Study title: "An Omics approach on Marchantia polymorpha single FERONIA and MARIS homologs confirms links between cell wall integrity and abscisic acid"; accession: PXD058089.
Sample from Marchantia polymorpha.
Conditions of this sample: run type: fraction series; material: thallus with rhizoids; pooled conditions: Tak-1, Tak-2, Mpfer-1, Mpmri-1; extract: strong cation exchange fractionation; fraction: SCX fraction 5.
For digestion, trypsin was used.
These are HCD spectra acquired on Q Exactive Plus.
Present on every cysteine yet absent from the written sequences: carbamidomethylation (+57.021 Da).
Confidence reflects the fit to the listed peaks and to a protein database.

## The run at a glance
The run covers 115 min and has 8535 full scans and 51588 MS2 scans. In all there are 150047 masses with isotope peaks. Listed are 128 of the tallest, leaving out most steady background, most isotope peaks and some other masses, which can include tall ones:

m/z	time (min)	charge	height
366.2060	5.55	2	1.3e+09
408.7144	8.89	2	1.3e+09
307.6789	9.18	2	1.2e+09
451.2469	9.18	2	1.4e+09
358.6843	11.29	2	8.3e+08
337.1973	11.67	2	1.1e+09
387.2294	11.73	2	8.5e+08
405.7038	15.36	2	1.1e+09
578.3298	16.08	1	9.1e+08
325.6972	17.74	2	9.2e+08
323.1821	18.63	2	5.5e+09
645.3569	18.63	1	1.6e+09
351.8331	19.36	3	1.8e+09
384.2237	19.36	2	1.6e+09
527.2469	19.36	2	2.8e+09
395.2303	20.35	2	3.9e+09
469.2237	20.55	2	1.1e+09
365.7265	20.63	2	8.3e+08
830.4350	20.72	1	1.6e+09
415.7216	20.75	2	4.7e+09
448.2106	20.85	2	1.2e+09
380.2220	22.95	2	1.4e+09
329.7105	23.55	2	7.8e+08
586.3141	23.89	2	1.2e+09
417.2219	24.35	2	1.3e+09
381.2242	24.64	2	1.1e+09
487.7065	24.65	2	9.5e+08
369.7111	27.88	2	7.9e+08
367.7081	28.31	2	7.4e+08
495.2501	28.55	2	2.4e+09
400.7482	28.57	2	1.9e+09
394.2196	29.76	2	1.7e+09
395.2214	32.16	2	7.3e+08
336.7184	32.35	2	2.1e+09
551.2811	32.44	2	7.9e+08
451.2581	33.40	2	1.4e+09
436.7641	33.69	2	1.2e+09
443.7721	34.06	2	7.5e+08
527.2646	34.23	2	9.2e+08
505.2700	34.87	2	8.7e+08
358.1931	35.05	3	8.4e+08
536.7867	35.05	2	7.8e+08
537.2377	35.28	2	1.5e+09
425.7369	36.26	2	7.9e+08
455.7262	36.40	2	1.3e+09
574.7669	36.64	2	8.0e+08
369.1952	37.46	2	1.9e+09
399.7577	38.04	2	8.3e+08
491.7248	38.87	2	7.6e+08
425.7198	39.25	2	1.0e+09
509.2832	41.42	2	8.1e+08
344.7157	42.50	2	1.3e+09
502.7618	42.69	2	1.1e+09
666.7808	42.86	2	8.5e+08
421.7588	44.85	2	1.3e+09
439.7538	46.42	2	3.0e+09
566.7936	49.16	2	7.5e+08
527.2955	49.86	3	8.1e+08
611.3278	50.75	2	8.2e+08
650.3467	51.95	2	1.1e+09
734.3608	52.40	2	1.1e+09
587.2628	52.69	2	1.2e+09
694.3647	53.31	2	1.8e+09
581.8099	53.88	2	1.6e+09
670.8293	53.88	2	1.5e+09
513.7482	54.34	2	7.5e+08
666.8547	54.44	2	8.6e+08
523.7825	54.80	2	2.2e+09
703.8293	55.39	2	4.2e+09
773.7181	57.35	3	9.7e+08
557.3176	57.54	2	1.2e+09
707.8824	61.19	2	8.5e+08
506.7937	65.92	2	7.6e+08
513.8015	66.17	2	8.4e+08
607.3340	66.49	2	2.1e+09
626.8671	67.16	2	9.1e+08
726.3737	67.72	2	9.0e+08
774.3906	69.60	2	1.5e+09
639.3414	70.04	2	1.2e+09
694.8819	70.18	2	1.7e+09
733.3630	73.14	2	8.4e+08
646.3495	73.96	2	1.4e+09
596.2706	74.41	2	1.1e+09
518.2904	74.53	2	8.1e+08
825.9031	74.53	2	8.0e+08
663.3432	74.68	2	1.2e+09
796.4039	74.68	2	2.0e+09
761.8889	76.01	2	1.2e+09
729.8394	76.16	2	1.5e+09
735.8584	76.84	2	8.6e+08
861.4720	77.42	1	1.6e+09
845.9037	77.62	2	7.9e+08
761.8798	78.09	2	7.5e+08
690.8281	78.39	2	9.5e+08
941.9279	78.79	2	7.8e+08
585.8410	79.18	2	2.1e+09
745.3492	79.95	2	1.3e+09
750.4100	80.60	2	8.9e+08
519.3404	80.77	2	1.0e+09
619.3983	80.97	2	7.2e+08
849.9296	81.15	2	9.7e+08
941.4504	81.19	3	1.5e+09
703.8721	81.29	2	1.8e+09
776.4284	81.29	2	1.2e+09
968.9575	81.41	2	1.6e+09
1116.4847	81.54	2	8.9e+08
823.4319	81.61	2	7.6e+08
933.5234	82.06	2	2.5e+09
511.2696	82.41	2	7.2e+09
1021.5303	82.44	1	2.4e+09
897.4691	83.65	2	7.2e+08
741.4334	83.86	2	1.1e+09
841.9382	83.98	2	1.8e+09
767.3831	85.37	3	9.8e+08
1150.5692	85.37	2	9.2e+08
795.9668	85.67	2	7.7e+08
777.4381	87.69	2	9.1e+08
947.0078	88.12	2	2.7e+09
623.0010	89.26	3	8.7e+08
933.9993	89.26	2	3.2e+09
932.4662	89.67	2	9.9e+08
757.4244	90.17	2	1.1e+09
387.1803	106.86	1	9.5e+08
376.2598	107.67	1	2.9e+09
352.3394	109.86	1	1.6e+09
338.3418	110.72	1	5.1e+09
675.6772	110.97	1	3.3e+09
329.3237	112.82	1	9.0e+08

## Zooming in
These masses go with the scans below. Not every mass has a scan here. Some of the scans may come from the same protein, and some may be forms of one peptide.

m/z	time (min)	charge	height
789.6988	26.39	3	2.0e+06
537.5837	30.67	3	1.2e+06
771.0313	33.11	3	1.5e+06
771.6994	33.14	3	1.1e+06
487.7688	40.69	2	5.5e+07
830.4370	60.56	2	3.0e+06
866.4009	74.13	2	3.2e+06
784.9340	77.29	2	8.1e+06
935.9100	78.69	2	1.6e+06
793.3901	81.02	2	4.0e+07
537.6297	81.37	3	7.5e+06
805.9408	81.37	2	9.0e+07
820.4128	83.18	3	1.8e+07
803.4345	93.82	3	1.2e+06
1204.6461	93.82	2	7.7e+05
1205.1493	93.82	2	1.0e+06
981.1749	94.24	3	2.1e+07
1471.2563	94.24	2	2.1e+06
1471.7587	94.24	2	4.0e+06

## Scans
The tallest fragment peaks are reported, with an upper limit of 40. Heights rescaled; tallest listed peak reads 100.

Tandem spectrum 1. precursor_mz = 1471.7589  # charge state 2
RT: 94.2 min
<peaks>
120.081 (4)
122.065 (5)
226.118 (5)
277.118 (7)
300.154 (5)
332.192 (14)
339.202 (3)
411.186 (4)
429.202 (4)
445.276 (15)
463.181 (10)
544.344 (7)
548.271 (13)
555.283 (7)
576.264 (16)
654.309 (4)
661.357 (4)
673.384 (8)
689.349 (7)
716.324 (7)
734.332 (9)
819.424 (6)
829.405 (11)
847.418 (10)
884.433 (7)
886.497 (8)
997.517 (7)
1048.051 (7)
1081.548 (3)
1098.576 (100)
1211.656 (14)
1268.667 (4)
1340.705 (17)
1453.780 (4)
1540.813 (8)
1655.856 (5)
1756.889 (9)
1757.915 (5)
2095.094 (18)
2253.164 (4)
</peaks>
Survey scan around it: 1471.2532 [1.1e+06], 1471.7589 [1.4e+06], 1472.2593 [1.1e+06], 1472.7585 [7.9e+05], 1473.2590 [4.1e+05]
Putative peptide: FEEGIIGTPQLTDSIEIPDNVEVLGQK as its M+1 isotope (99%)
Protein: Plastid lipid-associated protein/fibrillin conserved domain-containing protein (AXG93_4605s1020, A0A176WNQ1)
Fragment annotation:
120.08,immonium F
226.12,internal PQ
277.12,b2
300.15,internal EGI
332.19,y3
339.20,internal PQL
445.28,y4
463.18,b4
544.34,y5
548.27,a5
576.26,b5
654.31,internal PDNVEV
661.36,a6
673.38,y6
689.35,b6
819.42,y15-H2O++
829.41,b8-H2O
847.42,b8
886.50,y8
1048.05,y19++
1081.55,y10-NH3
1098.58,y10
1211.66,y11
1268.67,y24++
1340.71,y12
1453.78,y13
1540.81,y14
1655.86,y15
1756.89,y16
2095.09,y19
2253.16,y21

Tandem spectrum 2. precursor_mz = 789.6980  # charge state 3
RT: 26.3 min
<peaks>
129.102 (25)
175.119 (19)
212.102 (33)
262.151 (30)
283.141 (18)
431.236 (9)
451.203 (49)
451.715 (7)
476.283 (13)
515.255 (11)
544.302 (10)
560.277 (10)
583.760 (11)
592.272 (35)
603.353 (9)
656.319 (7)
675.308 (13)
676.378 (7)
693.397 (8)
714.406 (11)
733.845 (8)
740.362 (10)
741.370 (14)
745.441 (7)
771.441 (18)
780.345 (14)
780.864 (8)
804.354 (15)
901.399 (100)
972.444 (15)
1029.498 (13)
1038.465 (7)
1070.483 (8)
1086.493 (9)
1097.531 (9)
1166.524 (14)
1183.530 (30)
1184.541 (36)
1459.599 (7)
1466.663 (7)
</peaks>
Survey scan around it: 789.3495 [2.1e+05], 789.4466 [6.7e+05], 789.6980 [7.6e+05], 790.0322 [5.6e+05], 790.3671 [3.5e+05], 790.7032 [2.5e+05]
Putative peptide: KTPAGPTNNESSPNAPEDEQQR (90%)
Protein: Uncharacterized protein (Mp_7g09100, A0AAF6BXN2)
Fragment annotation:
175.12,y1
212.10,internal PN
283.14,internal PNA
431.24,y3
451.20,y7++
560.28,y4
583.76,y10-NH3++
592.27,y10++
675.31,y5
733.85,b15++
804.35,y6
901.40,y7
972.44,y8
1086.49,y9
1097.53,b11
1166.52,b12-H2O
1183.53,y10
1184.54,b12
1466.66,b15

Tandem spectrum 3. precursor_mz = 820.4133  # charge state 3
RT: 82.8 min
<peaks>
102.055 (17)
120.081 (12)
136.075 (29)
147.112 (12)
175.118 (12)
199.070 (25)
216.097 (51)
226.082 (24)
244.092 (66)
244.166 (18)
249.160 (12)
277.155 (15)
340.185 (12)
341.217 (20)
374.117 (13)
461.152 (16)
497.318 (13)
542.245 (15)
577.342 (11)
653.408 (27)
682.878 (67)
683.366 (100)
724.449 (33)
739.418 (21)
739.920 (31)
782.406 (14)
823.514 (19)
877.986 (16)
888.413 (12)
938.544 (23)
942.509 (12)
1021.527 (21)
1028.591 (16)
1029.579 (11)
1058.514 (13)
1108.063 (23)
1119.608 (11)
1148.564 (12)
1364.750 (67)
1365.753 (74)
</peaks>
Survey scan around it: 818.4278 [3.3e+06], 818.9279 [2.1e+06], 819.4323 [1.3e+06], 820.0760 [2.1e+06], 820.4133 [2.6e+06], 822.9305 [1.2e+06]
Putative peptide: unassigned

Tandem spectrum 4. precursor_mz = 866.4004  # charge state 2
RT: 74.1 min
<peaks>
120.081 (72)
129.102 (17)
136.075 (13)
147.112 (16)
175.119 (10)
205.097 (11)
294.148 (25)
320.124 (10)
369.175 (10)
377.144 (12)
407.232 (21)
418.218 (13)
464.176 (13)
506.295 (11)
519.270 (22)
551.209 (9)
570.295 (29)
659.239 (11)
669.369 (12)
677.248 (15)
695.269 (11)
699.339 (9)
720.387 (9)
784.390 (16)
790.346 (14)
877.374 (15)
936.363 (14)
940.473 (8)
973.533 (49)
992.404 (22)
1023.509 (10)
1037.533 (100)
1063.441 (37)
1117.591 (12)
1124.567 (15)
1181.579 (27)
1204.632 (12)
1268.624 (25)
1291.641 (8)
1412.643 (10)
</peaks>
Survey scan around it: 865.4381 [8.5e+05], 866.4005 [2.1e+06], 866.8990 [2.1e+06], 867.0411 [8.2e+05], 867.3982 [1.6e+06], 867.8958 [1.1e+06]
Putative peptide: GDFGSSGSPGVDVYLM(ox)K (99%)
Protein: Uncharacterized protein (AXG93_1964s1020, A0A176VV21)
Fragment annotation:
120.08,immonium F
129.10,y1-H2O
136.08,immonium Y
147.11,y1
205.10,internal FG
294.15,y2
320.12,b3
369.18,internal PGVD
377.14,b4
407.23,y3
464.18,b5
506.30,y4-CH4SO
519.27,y9++
551.21,b6
570.30,y4
669.37,y5
677.25,b8-H2O
695.27,b8
720.39,y6-CH4SO
784.39,y6
940.47,y8
973.53,y9-CH4SO
1037.53,y9
1063.44,b12
1117.59,y11-CH4SO
1124.57,y10
1181.58,y11
1268.62,y12

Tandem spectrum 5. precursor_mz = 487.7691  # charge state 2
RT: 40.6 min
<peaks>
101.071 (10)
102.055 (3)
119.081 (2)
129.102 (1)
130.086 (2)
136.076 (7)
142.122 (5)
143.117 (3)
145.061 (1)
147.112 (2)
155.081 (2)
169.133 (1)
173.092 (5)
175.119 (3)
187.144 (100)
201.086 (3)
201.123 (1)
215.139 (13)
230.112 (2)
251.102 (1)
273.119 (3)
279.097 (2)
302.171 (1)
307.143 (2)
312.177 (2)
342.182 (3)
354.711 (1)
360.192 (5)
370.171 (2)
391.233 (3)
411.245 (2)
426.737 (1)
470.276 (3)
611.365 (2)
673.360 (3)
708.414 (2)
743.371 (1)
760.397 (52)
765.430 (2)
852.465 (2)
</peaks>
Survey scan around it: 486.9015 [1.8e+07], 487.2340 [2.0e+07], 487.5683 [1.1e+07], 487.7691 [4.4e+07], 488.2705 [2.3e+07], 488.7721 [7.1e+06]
Putative peptide: TISGQPPFK (98%)
Protein: Plastid lipid-associated protein/fibrillin conserved domain-containing protein (AXG93_4605s1020, A0A176WNQ1)
Fragment annotation:
101.07,immonium Q
129.10,y1-H2O
130.09,y1-NH3
145.06,internal SG
147.11,y1
187.14,a2
201.12,internal IS
215.14,b2
273.12,internal SGQ
302.17,b3
342.18,internal PPF
370.17,internal SGQP
391.23,y3
470.28,y4-H2O
673.36,y6
743.37,y7-NH3
760.40,y7
Likely also present: AEYDESGPSIVHR, 3+, precursor 487.23. Ions: y1 175.12, b2 201.09, y2 312.18, y3 411.25, y5 611.37, y6 708.41, y7 765.43, y8 852.47

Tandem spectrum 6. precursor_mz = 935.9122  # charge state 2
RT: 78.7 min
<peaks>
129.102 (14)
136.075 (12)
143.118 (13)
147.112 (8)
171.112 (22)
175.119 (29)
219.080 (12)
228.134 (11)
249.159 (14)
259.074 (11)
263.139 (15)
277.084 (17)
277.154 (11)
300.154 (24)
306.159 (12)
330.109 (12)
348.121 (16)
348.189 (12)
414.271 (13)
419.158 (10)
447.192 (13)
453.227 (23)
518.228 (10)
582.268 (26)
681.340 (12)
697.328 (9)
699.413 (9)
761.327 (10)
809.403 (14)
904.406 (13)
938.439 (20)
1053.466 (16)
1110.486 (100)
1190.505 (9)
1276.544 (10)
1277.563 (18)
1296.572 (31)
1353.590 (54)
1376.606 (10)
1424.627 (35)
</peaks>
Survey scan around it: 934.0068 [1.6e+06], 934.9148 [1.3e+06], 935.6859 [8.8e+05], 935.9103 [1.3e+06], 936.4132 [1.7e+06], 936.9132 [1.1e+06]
Putative peptide: VAEM(ox)AGWGDEQVEFMR (99%)
Protein: Uncharacterized protein (AXG93_1964s1020, A0A176VV21)
Fragment annotation:
143.12,a2
171.11,b2
175.12,y1
219.08,internal M(ox)A
228.13,internal QV
259.07,internal EM(ox)-H2O
277.08,internal EM(ox)
300.15,b3
306.16,y2
330.11,internal AEM(ox)-H2O
348.12,internal AEM(ox)
419.16,internal AEM(ox)A
447.19,b4
453.23,y3
518.23,b5
582.27,y4
681.34,y5
697.33,b7-CH4SO
761.33,b7
809.40,y6
938.44,y7
1053.47,y8
1110.49,y9
1296.57,y10
1353.59,y11
1424.63,y12

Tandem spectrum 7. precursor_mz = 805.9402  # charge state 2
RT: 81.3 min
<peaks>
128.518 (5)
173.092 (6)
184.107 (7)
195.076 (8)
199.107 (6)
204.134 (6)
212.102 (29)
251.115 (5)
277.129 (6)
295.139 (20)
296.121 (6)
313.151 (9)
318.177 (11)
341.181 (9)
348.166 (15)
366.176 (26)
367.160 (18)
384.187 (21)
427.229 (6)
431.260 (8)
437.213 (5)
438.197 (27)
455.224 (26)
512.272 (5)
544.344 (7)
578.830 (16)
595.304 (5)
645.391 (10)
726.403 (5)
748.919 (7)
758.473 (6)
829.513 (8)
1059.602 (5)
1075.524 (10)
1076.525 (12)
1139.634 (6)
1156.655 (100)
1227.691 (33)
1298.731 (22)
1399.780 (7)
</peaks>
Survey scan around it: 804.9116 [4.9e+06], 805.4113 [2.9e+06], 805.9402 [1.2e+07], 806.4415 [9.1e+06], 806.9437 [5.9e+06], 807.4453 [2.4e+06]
Putative peptide: NPTAAPTEALTLLNGK (99%)
Protein: Plastid lipid-associated protein/fibrillin conserved domain-containing protein (AXG93_4605s1020, A0A176WNQ1)
Fragment annotation:
173.09,internal TA
184.11,a2
195.08,b2-NH3
199.11,internal PT
204.13,y2
212.10,b2
295.14,b3-H2O
296.12,b3-NH3
313.15,b3
318.18,y3
341.18,internal PTAA
366.18,b4-H2O
367.16,b4-NH3
384.19,b4
427.23,a5
431.26,y4
437.21,b5-H2O
438.20,b5-NH3
455.22,b5
512.27,internal PTEAL
544.34,y5
578.83,y11++
645.39,y6
748.92,y15++
758.47,y7
829.51,y8
1059.60,y10
1139.63,y11-NH3
1156.66,y11
1227.69,y12
1298.73,y13
1399.78,y14

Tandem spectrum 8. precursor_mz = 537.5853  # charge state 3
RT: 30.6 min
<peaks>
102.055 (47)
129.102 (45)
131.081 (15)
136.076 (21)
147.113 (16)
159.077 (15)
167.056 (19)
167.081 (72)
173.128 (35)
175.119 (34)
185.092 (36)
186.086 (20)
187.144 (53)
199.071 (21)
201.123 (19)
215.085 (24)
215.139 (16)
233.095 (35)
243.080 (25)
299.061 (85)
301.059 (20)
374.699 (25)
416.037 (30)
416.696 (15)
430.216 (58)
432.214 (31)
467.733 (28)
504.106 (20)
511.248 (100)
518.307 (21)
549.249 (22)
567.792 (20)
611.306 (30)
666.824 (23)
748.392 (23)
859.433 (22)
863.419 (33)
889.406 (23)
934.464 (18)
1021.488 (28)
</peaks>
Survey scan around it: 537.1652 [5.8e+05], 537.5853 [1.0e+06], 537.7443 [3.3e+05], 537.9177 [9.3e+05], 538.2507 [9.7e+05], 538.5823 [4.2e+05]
Putative peptide: EMESLSADTESQKR (90%)
Protein: Uncharacterized protein (Mp_7g09100, A0AAF6BXN2)
Fragment annotation:
102.06,a1
131.08,internal SA-CO
159.08,internal SA
173.13,internal SL-CO
175.12,y1
201.12,internal SL
233.10,a2
243.08,b2-H2O
374.70,y6++
432.21,y7++
467.73,y8++
511.25,y9++
518.31,y4
567.79,y10++
611.31,y11++
666.82,y12-H2O++
748.39,y6
863.42,y7
934.46,y8
1021.49,y9

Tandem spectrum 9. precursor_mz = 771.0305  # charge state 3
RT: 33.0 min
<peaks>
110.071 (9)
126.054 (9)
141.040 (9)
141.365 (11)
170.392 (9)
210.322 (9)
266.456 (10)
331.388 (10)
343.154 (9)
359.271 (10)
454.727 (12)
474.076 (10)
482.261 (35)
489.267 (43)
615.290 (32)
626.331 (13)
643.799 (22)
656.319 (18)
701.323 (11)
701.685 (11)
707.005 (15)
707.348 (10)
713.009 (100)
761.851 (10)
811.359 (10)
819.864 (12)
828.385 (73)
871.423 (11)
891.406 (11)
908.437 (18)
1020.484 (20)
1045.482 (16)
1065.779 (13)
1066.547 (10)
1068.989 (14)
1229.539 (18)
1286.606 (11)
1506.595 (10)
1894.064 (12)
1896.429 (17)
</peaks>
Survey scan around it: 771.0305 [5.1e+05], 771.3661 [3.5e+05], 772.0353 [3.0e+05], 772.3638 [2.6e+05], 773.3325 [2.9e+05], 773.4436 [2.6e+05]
Putative peptide: SSPPSSIPSNAGPSSSSSAHPASSK (90%)
Protein: Uncharacterized protein (Mp_7g09100, A0AAF6BXN2)
Fragment annotation:
110.07,immonium H
482.26,internal PPSSI
489.27,y5
615.29,y13++
626.33,y6
643.80,y14++
656.32,b7
713.01,y23+++
819.86,y18-NH3++
828.39,y18++
871.42,y9
1020.48,y22++
1045.48,y11
1286.61,y14

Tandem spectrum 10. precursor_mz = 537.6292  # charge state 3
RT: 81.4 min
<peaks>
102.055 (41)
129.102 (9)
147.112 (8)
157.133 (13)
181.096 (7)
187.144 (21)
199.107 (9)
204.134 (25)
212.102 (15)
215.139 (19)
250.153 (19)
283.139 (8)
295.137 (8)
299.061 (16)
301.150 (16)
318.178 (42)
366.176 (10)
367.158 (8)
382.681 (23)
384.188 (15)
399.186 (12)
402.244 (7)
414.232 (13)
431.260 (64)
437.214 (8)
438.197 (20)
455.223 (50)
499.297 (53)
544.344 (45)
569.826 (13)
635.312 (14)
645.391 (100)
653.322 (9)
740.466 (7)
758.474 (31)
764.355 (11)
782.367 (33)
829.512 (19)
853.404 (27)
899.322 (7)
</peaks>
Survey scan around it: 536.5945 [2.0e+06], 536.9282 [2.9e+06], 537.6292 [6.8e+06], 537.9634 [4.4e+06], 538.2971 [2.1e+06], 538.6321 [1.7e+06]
Same neutral mass as scan 7, in a different charge state and at about the same time. Shared peaks include that scan's b5, y2, y3, y4, y5, y6, y7 and y8.
Putative peptide: NPTAAPTEALTLLNGK (98%)
Protein: Plastid lipid-associated protein/fibrillin conserved domain-containing protein (AXG93_4605s1020, A0A176WNQ1)
Fragment annotation:
102.06,immonium E
129.10,y1-H2O
147.11,y1
181.10,internal PT-H2O
187.14,internal LT-CO
199.11,internal PT
204.13,y2
212.10,b2
215.14,internal LT
295.14,b3-H2O
301.15,y3-NH3
318.18,y3
366.18,b4-H2O
367.16,b4-NH3
384.19,b4
399.19,internal APTE
414.23,y4-NH3
431.26,y4
437.21,b5-H2O
438.20,b5-NH3
455.22,b5
544.34,y5
569.83,y11-H2O++
635.31,b7-H2O
645.39,y6
653.32,b7
740.47,y7-H2O
758.47,y7
764.36,b8-H2O
782.37,b8
829.51,y8
853.40,b9

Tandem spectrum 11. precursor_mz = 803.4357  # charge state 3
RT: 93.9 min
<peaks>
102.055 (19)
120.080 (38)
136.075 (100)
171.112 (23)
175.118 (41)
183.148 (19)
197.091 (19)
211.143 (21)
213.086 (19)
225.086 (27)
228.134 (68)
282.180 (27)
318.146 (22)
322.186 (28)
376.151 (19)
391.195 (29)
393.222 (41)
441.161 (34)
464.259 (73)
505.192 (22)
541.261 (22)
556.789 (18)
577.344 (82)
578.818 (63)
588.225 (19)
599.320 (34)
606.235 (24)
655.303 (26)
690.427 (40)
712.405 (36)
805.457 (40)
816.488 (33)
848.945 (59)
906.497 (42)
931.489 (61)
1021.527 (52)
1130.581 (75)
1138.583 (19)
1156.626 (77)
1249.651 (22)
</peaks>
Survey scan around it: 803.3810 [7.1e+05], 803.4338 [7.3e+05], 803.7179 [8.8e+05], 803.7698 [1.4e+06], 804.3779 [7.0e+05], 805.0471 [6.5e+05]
Putative peptide: GLM(ox)PLAIPLSENPQDGSVTALLR (90%)
Protein: Uncharacterized protein (AXG93_1964s1020, A0A176VV21)
Fragment annotation:
102.06,immonium E
171.11,b2
175.12,y1
282.18,internal PLA
318.15,b3
541.26,internal PLSEN
578.82,y11++
599.32,b6
712.41,b7
816.49,y8
848.95,y16++
1156.63,y11

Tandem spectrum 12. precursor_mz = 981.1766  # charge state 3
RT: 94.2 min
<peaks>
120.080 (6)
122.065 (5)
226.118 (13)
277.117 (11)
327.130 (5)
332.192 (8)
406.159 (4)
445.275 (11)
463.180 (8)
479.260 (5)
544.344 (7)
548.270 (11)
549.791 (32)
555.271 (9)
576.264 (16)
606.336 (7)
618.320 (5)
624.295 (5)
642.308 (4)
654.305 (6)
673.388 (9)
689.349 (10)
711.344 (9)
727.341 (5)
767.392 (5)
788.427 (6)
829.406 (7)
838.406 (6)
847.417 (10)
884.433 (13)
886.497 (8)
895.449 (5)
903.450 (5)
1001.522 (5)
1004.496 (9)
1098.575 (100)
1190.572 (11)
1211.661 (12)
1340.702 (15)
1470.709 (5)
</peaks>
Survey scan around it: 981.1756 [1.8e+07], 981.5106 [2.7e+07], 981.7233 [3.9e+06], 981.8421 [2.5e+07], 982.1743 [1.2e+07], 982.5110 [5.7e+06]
Putative peptide: FEEGIIGTPQLTDSIEIPDNVEVLGQK (99%)
Protein: Plastid lipid-associated protein/fibrillin conserved domain-containing protein (AXG93_4605s1020, A0A176WNQ1)
Fragment annotation:
120.08,immonium F
226.12,internal PQ
277.12,b2
327.13,internal PDN
332.19,y3
406.16,b3
445.28,y4
463.18,b4
544.34,y5
548.27,a5
549.79,y10++
576.26,b5
606.34,y11++
642.31,internal PQLTDS
654.31,internal PDNVEV
673.39,y6
689.35,b6
829.41,b8-H2O
847.42,b8
886.50,y8
1001.52,y9
1098.58,y10
1211.66,y11
1340.70,y12
1470.71,b14-H2O

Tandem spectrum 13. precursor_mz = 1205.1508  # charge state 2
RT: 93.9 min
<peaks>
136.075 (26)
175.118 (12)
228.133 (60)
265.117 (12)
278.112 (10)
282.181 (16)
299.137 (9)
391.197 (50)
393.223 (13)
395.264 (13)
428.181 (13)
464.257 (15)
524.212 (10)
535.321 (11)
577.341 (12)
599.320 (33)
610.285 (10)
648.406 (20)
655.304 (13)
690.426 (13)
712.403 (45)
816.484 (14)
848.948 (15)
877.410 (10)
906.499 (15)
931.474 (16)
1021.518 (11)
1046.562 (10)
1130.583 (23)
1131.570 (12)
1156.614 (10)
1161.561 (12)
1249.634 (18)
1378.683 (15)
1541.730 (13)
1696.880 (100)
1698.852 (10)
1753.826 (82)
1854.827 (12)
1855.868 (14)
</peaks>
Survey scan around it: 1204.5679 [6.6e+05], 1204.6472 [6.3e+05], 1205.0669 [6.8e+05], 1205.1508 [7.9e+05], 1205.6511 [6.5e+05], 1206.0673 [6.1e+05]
Putative peptide: GLM(ox)PLAIPLSENPQDGSVTALLR as its M+1 isotope (55%)
Protein: Uncharacterized protein (AXG93_1964s1020, A0A176VV21), if the peptide is right
Fragment annotation:
175.12,y1
282.18,internal PLA
395.26,internal PLAI
535.32,b6-CH4SO
599.32,b6
648.41,b7-CH4SO
712.40,b7
816.48,y8
848.95,y16++
1696.88,y16

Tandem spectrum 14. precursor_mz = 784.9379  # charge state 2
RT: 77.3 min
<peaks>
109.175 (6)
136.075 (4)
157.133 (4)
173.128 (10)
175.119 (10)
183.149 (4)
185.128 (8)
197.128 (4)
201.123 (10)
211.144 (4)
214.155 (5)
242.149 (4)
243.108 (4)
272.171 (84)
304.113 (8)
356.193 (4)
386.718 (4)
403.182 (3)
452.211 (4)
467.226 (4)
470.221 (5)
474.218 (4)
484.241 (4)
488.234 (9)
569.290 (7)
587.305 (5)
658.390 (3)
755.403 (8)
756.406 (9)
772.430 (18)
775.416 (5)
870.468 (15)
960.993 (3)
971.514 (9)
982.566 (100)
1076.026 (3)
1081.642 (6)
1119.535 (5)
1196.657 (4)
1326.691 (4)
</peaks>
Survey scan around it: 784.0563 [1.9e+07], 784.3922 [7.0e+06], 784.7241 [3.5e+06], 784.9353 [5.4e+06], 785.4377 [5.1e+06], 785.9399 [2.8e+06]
Putative peptide: LATSDVPLPSAASAIR (90%)
Protein: Uncharacterized protein (Mp_7g09100, A0AAF6BXN2)
Fragment annotation:
157.13,a2
175.12,y1
183.15,internal PL-CO
185.13,b2
197.13,internal VP
211.14,internal PL
304.11,internal TSD
386.72,y8++
403.18,internal TSDV
470.22,b5-H2O
488.23,b5
569.29,b6-H2O
587.31,b6
755.40,y8-NH3
772.43,y8
982.57,y10
1081.64,y11
1196.66,y12

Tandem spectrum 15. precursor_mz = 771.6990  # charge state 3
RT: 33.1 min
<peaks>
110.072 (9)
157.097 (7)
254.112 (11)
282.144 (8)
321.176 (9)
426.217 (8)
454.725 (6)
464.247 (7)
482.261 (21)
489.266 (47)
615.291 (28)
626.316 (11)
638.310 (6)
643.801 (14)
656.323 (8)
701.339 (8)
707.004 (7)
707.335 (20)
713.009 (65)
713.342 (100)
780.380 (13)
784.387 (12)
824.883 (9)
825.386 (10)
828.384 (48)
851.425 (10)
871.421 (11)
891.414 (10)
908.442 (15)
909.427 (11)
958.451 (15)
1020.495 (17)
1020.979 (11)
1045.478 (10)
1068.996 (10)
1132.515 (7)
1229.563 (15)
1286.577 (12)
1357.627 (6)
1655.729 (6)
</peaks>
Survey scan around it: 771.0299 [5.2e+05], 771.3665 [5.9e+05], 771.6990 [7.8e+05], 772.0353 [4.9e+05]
Putative peptide: SSPPSSIPSNAGPSSSSSAHPASSK as its M+2 isotope (99%)
Protein: Uncharacterized protein (Mp_7g09100, A0AAF6BXN2)
Fragment annotation:
110.07,immonium H
254.11,b3-H2O
282.14,internal SPP
321.18,y3
482.26,internal PPSSI
489.27,y5
615.29,y13++
626.32,y6
638.31,b7-H2O
643.80,y14++
656.32,b7
713.01,y23+++
713.34,y23+++ isotope
784.39,y8
828.38,y18++
871.42,y9
958.45,y10
1020.50,y22++
1045.48,y11
1069.00,y23++
1132.52,y12
1229.56,y13
1286.58,y14
1357.63,y15
1655.73,y18

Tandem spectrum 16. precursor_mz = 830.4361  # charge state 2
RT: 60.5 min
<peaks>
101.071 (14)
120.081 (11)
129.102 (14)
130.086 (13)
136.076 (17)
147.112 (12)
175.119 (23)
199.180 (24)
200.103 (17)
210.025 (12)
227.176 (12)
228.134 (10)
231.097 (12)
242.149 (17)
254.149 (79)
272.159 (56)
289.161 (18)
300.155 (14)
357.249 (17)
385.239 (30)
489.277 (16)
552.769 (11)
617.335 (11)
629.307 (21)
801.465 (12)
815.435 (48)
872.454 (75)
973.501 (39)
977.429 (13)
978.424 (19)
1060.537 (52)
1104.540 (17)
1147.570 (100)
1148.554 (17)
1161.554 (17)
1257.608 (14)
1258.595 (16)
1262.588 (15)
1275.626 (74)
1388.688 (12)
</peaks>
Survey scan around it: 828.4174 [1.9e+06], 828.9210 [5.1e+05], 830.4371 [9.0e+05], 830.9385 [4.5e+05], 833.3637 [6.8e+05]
Putative peptide: ASLIQSSTGPTGASLGGR (99%)
Protein: Uncharacterized protein (Mp_7g09100, A0AAF6BXN2)
Fragment annotation:
101.07,immonium Q
175.12,y1
199.18,internal LI-CO
227.18,internal LI
228.13,internal LGG
242.15,internal IQ
254.15,b3-H2O
272.16,b3
289.16,y3
357.25,a4
385.24,b4
489.28,y5
617.34,y7
629.31,y14-H2O++
815.44,y9
872.45,y10
973.50,y11
1060.54,y12
1147.57,y13
1257.61,y14-H2O
1258.60,y14-NH3
1275.63,y14

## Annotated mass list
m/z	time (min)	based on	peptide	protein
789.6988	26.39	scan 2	KTPAGPTNNESSPNAPEDEQQR	Uncharacterized protein (A0AAF6BXN2)
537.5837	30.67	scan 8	EMESLSADTESQKR	Uncharacterized protein (A0AAF6BXN2)
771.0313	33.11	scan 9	SSPPSSIPSNAGPSSSSSAHPASSK	Uncharacterized protein (A0AAF6BXN2)
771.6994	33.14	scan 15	SSPPSSIPSNAGPSSSSSAHPASSK as its M+2 isotope	Uncharacterized protein (A0AAF6BXN2)
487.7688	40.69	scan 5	TISGQPPFK	Plastid lipid-associated protein/fibrillin conserved domain-containing protein (A0A176WNQ1)
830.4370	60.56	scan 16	ASLIQSSTGPTGASLGGR	Uncharacterized protein (A0AAF6BXN2)
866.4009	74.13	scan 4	GDFGSSGSPGVDVYLM(ox)K	Uncharacterized protein (A0A176VV21)
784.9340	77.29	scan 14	LATSDVPLPSAASAIR	Uncharacterized protein (A0AAF6BXN2)
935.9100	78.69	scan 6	VAEM(ox)AGWGDEQVEFMR	Uncharacterized protein (A0A176VV21)
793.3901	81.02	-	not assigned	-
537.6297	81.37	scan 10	NPTAAPTEALTLLNGK	Plastid lipid-associated protein/fibrillin conserved domain-containing protein (A0A176WNQ1)
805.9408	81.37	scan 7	NPTAAPTEALTLLNGK	Plastid lipid-associated protein/fibrillin conserved domain-containing protein (A0A176WNQ1)
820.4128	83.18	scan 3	not assigned	-
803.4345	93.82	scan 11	GLM(ox)PLAIPLSENPQDGSVTALLR	Uncharacterized protein (A0A176VV21)
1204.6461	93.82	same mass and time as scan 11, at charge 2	GLM(ox)PLAIPLSENPQDGSVTALLR	Uncharacterized protein (A0A176VV21)
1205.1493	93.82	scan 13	GLM(ox)PLAIPLSENPQDGSVTALLR as its M+1 isotope (uncertain)	Uncharacterized protein (A0A176VV21), if the peptide is right
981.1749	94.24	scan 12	FEEGIIGTPQLTDSIEIPDNVEVLGQK	Plastid lipid-associated protein/fibrillin conserved domain-containing protein (A0A176WNQ1)
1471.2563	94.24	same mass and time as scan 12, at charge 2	FEEGIIGTPQLTDSIEIPDNVEVLGQK	Plastid lipid-associated protein/fibrillin conserved domain-containing protein (A0A176WNQ1)
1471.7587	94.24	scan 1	FEEGIIGTPQLTDSIEIPDNVEVLGQK as its M+1 isotope	Plastid lipid-associated protein/fibrillin conserved domain-containing protein (A0A176WNQ1)

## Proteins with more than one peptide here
- Scans 1, 5, 7, 10 and 12: 3 peptides of Plastid lipid-associated protein/fibrillin conserved domain-containing protein (AXG93_4605s1020, A0A176WNQ1). These scans cover residues 133-148, 220-246 and 269-277 of its 320 residues.
- Scans 2, 8, 9, 14, 15 and 16: 5 peptides of Uncharacterized protein (Mp_7g09100, A0AAF6BXN2). These scans cover residues 11-35, 61-82, 653-666, 707-722 and 804-821 of its 947 residues.
- Scans 4, 6 and 11: 3 peptides of Uncharacterized protein (AXG93_1964s1020, A0A176VV21). These scans cover residues 72-94, 158-174 and 257-272 of its 359 residues. Scan 13 may belong here too.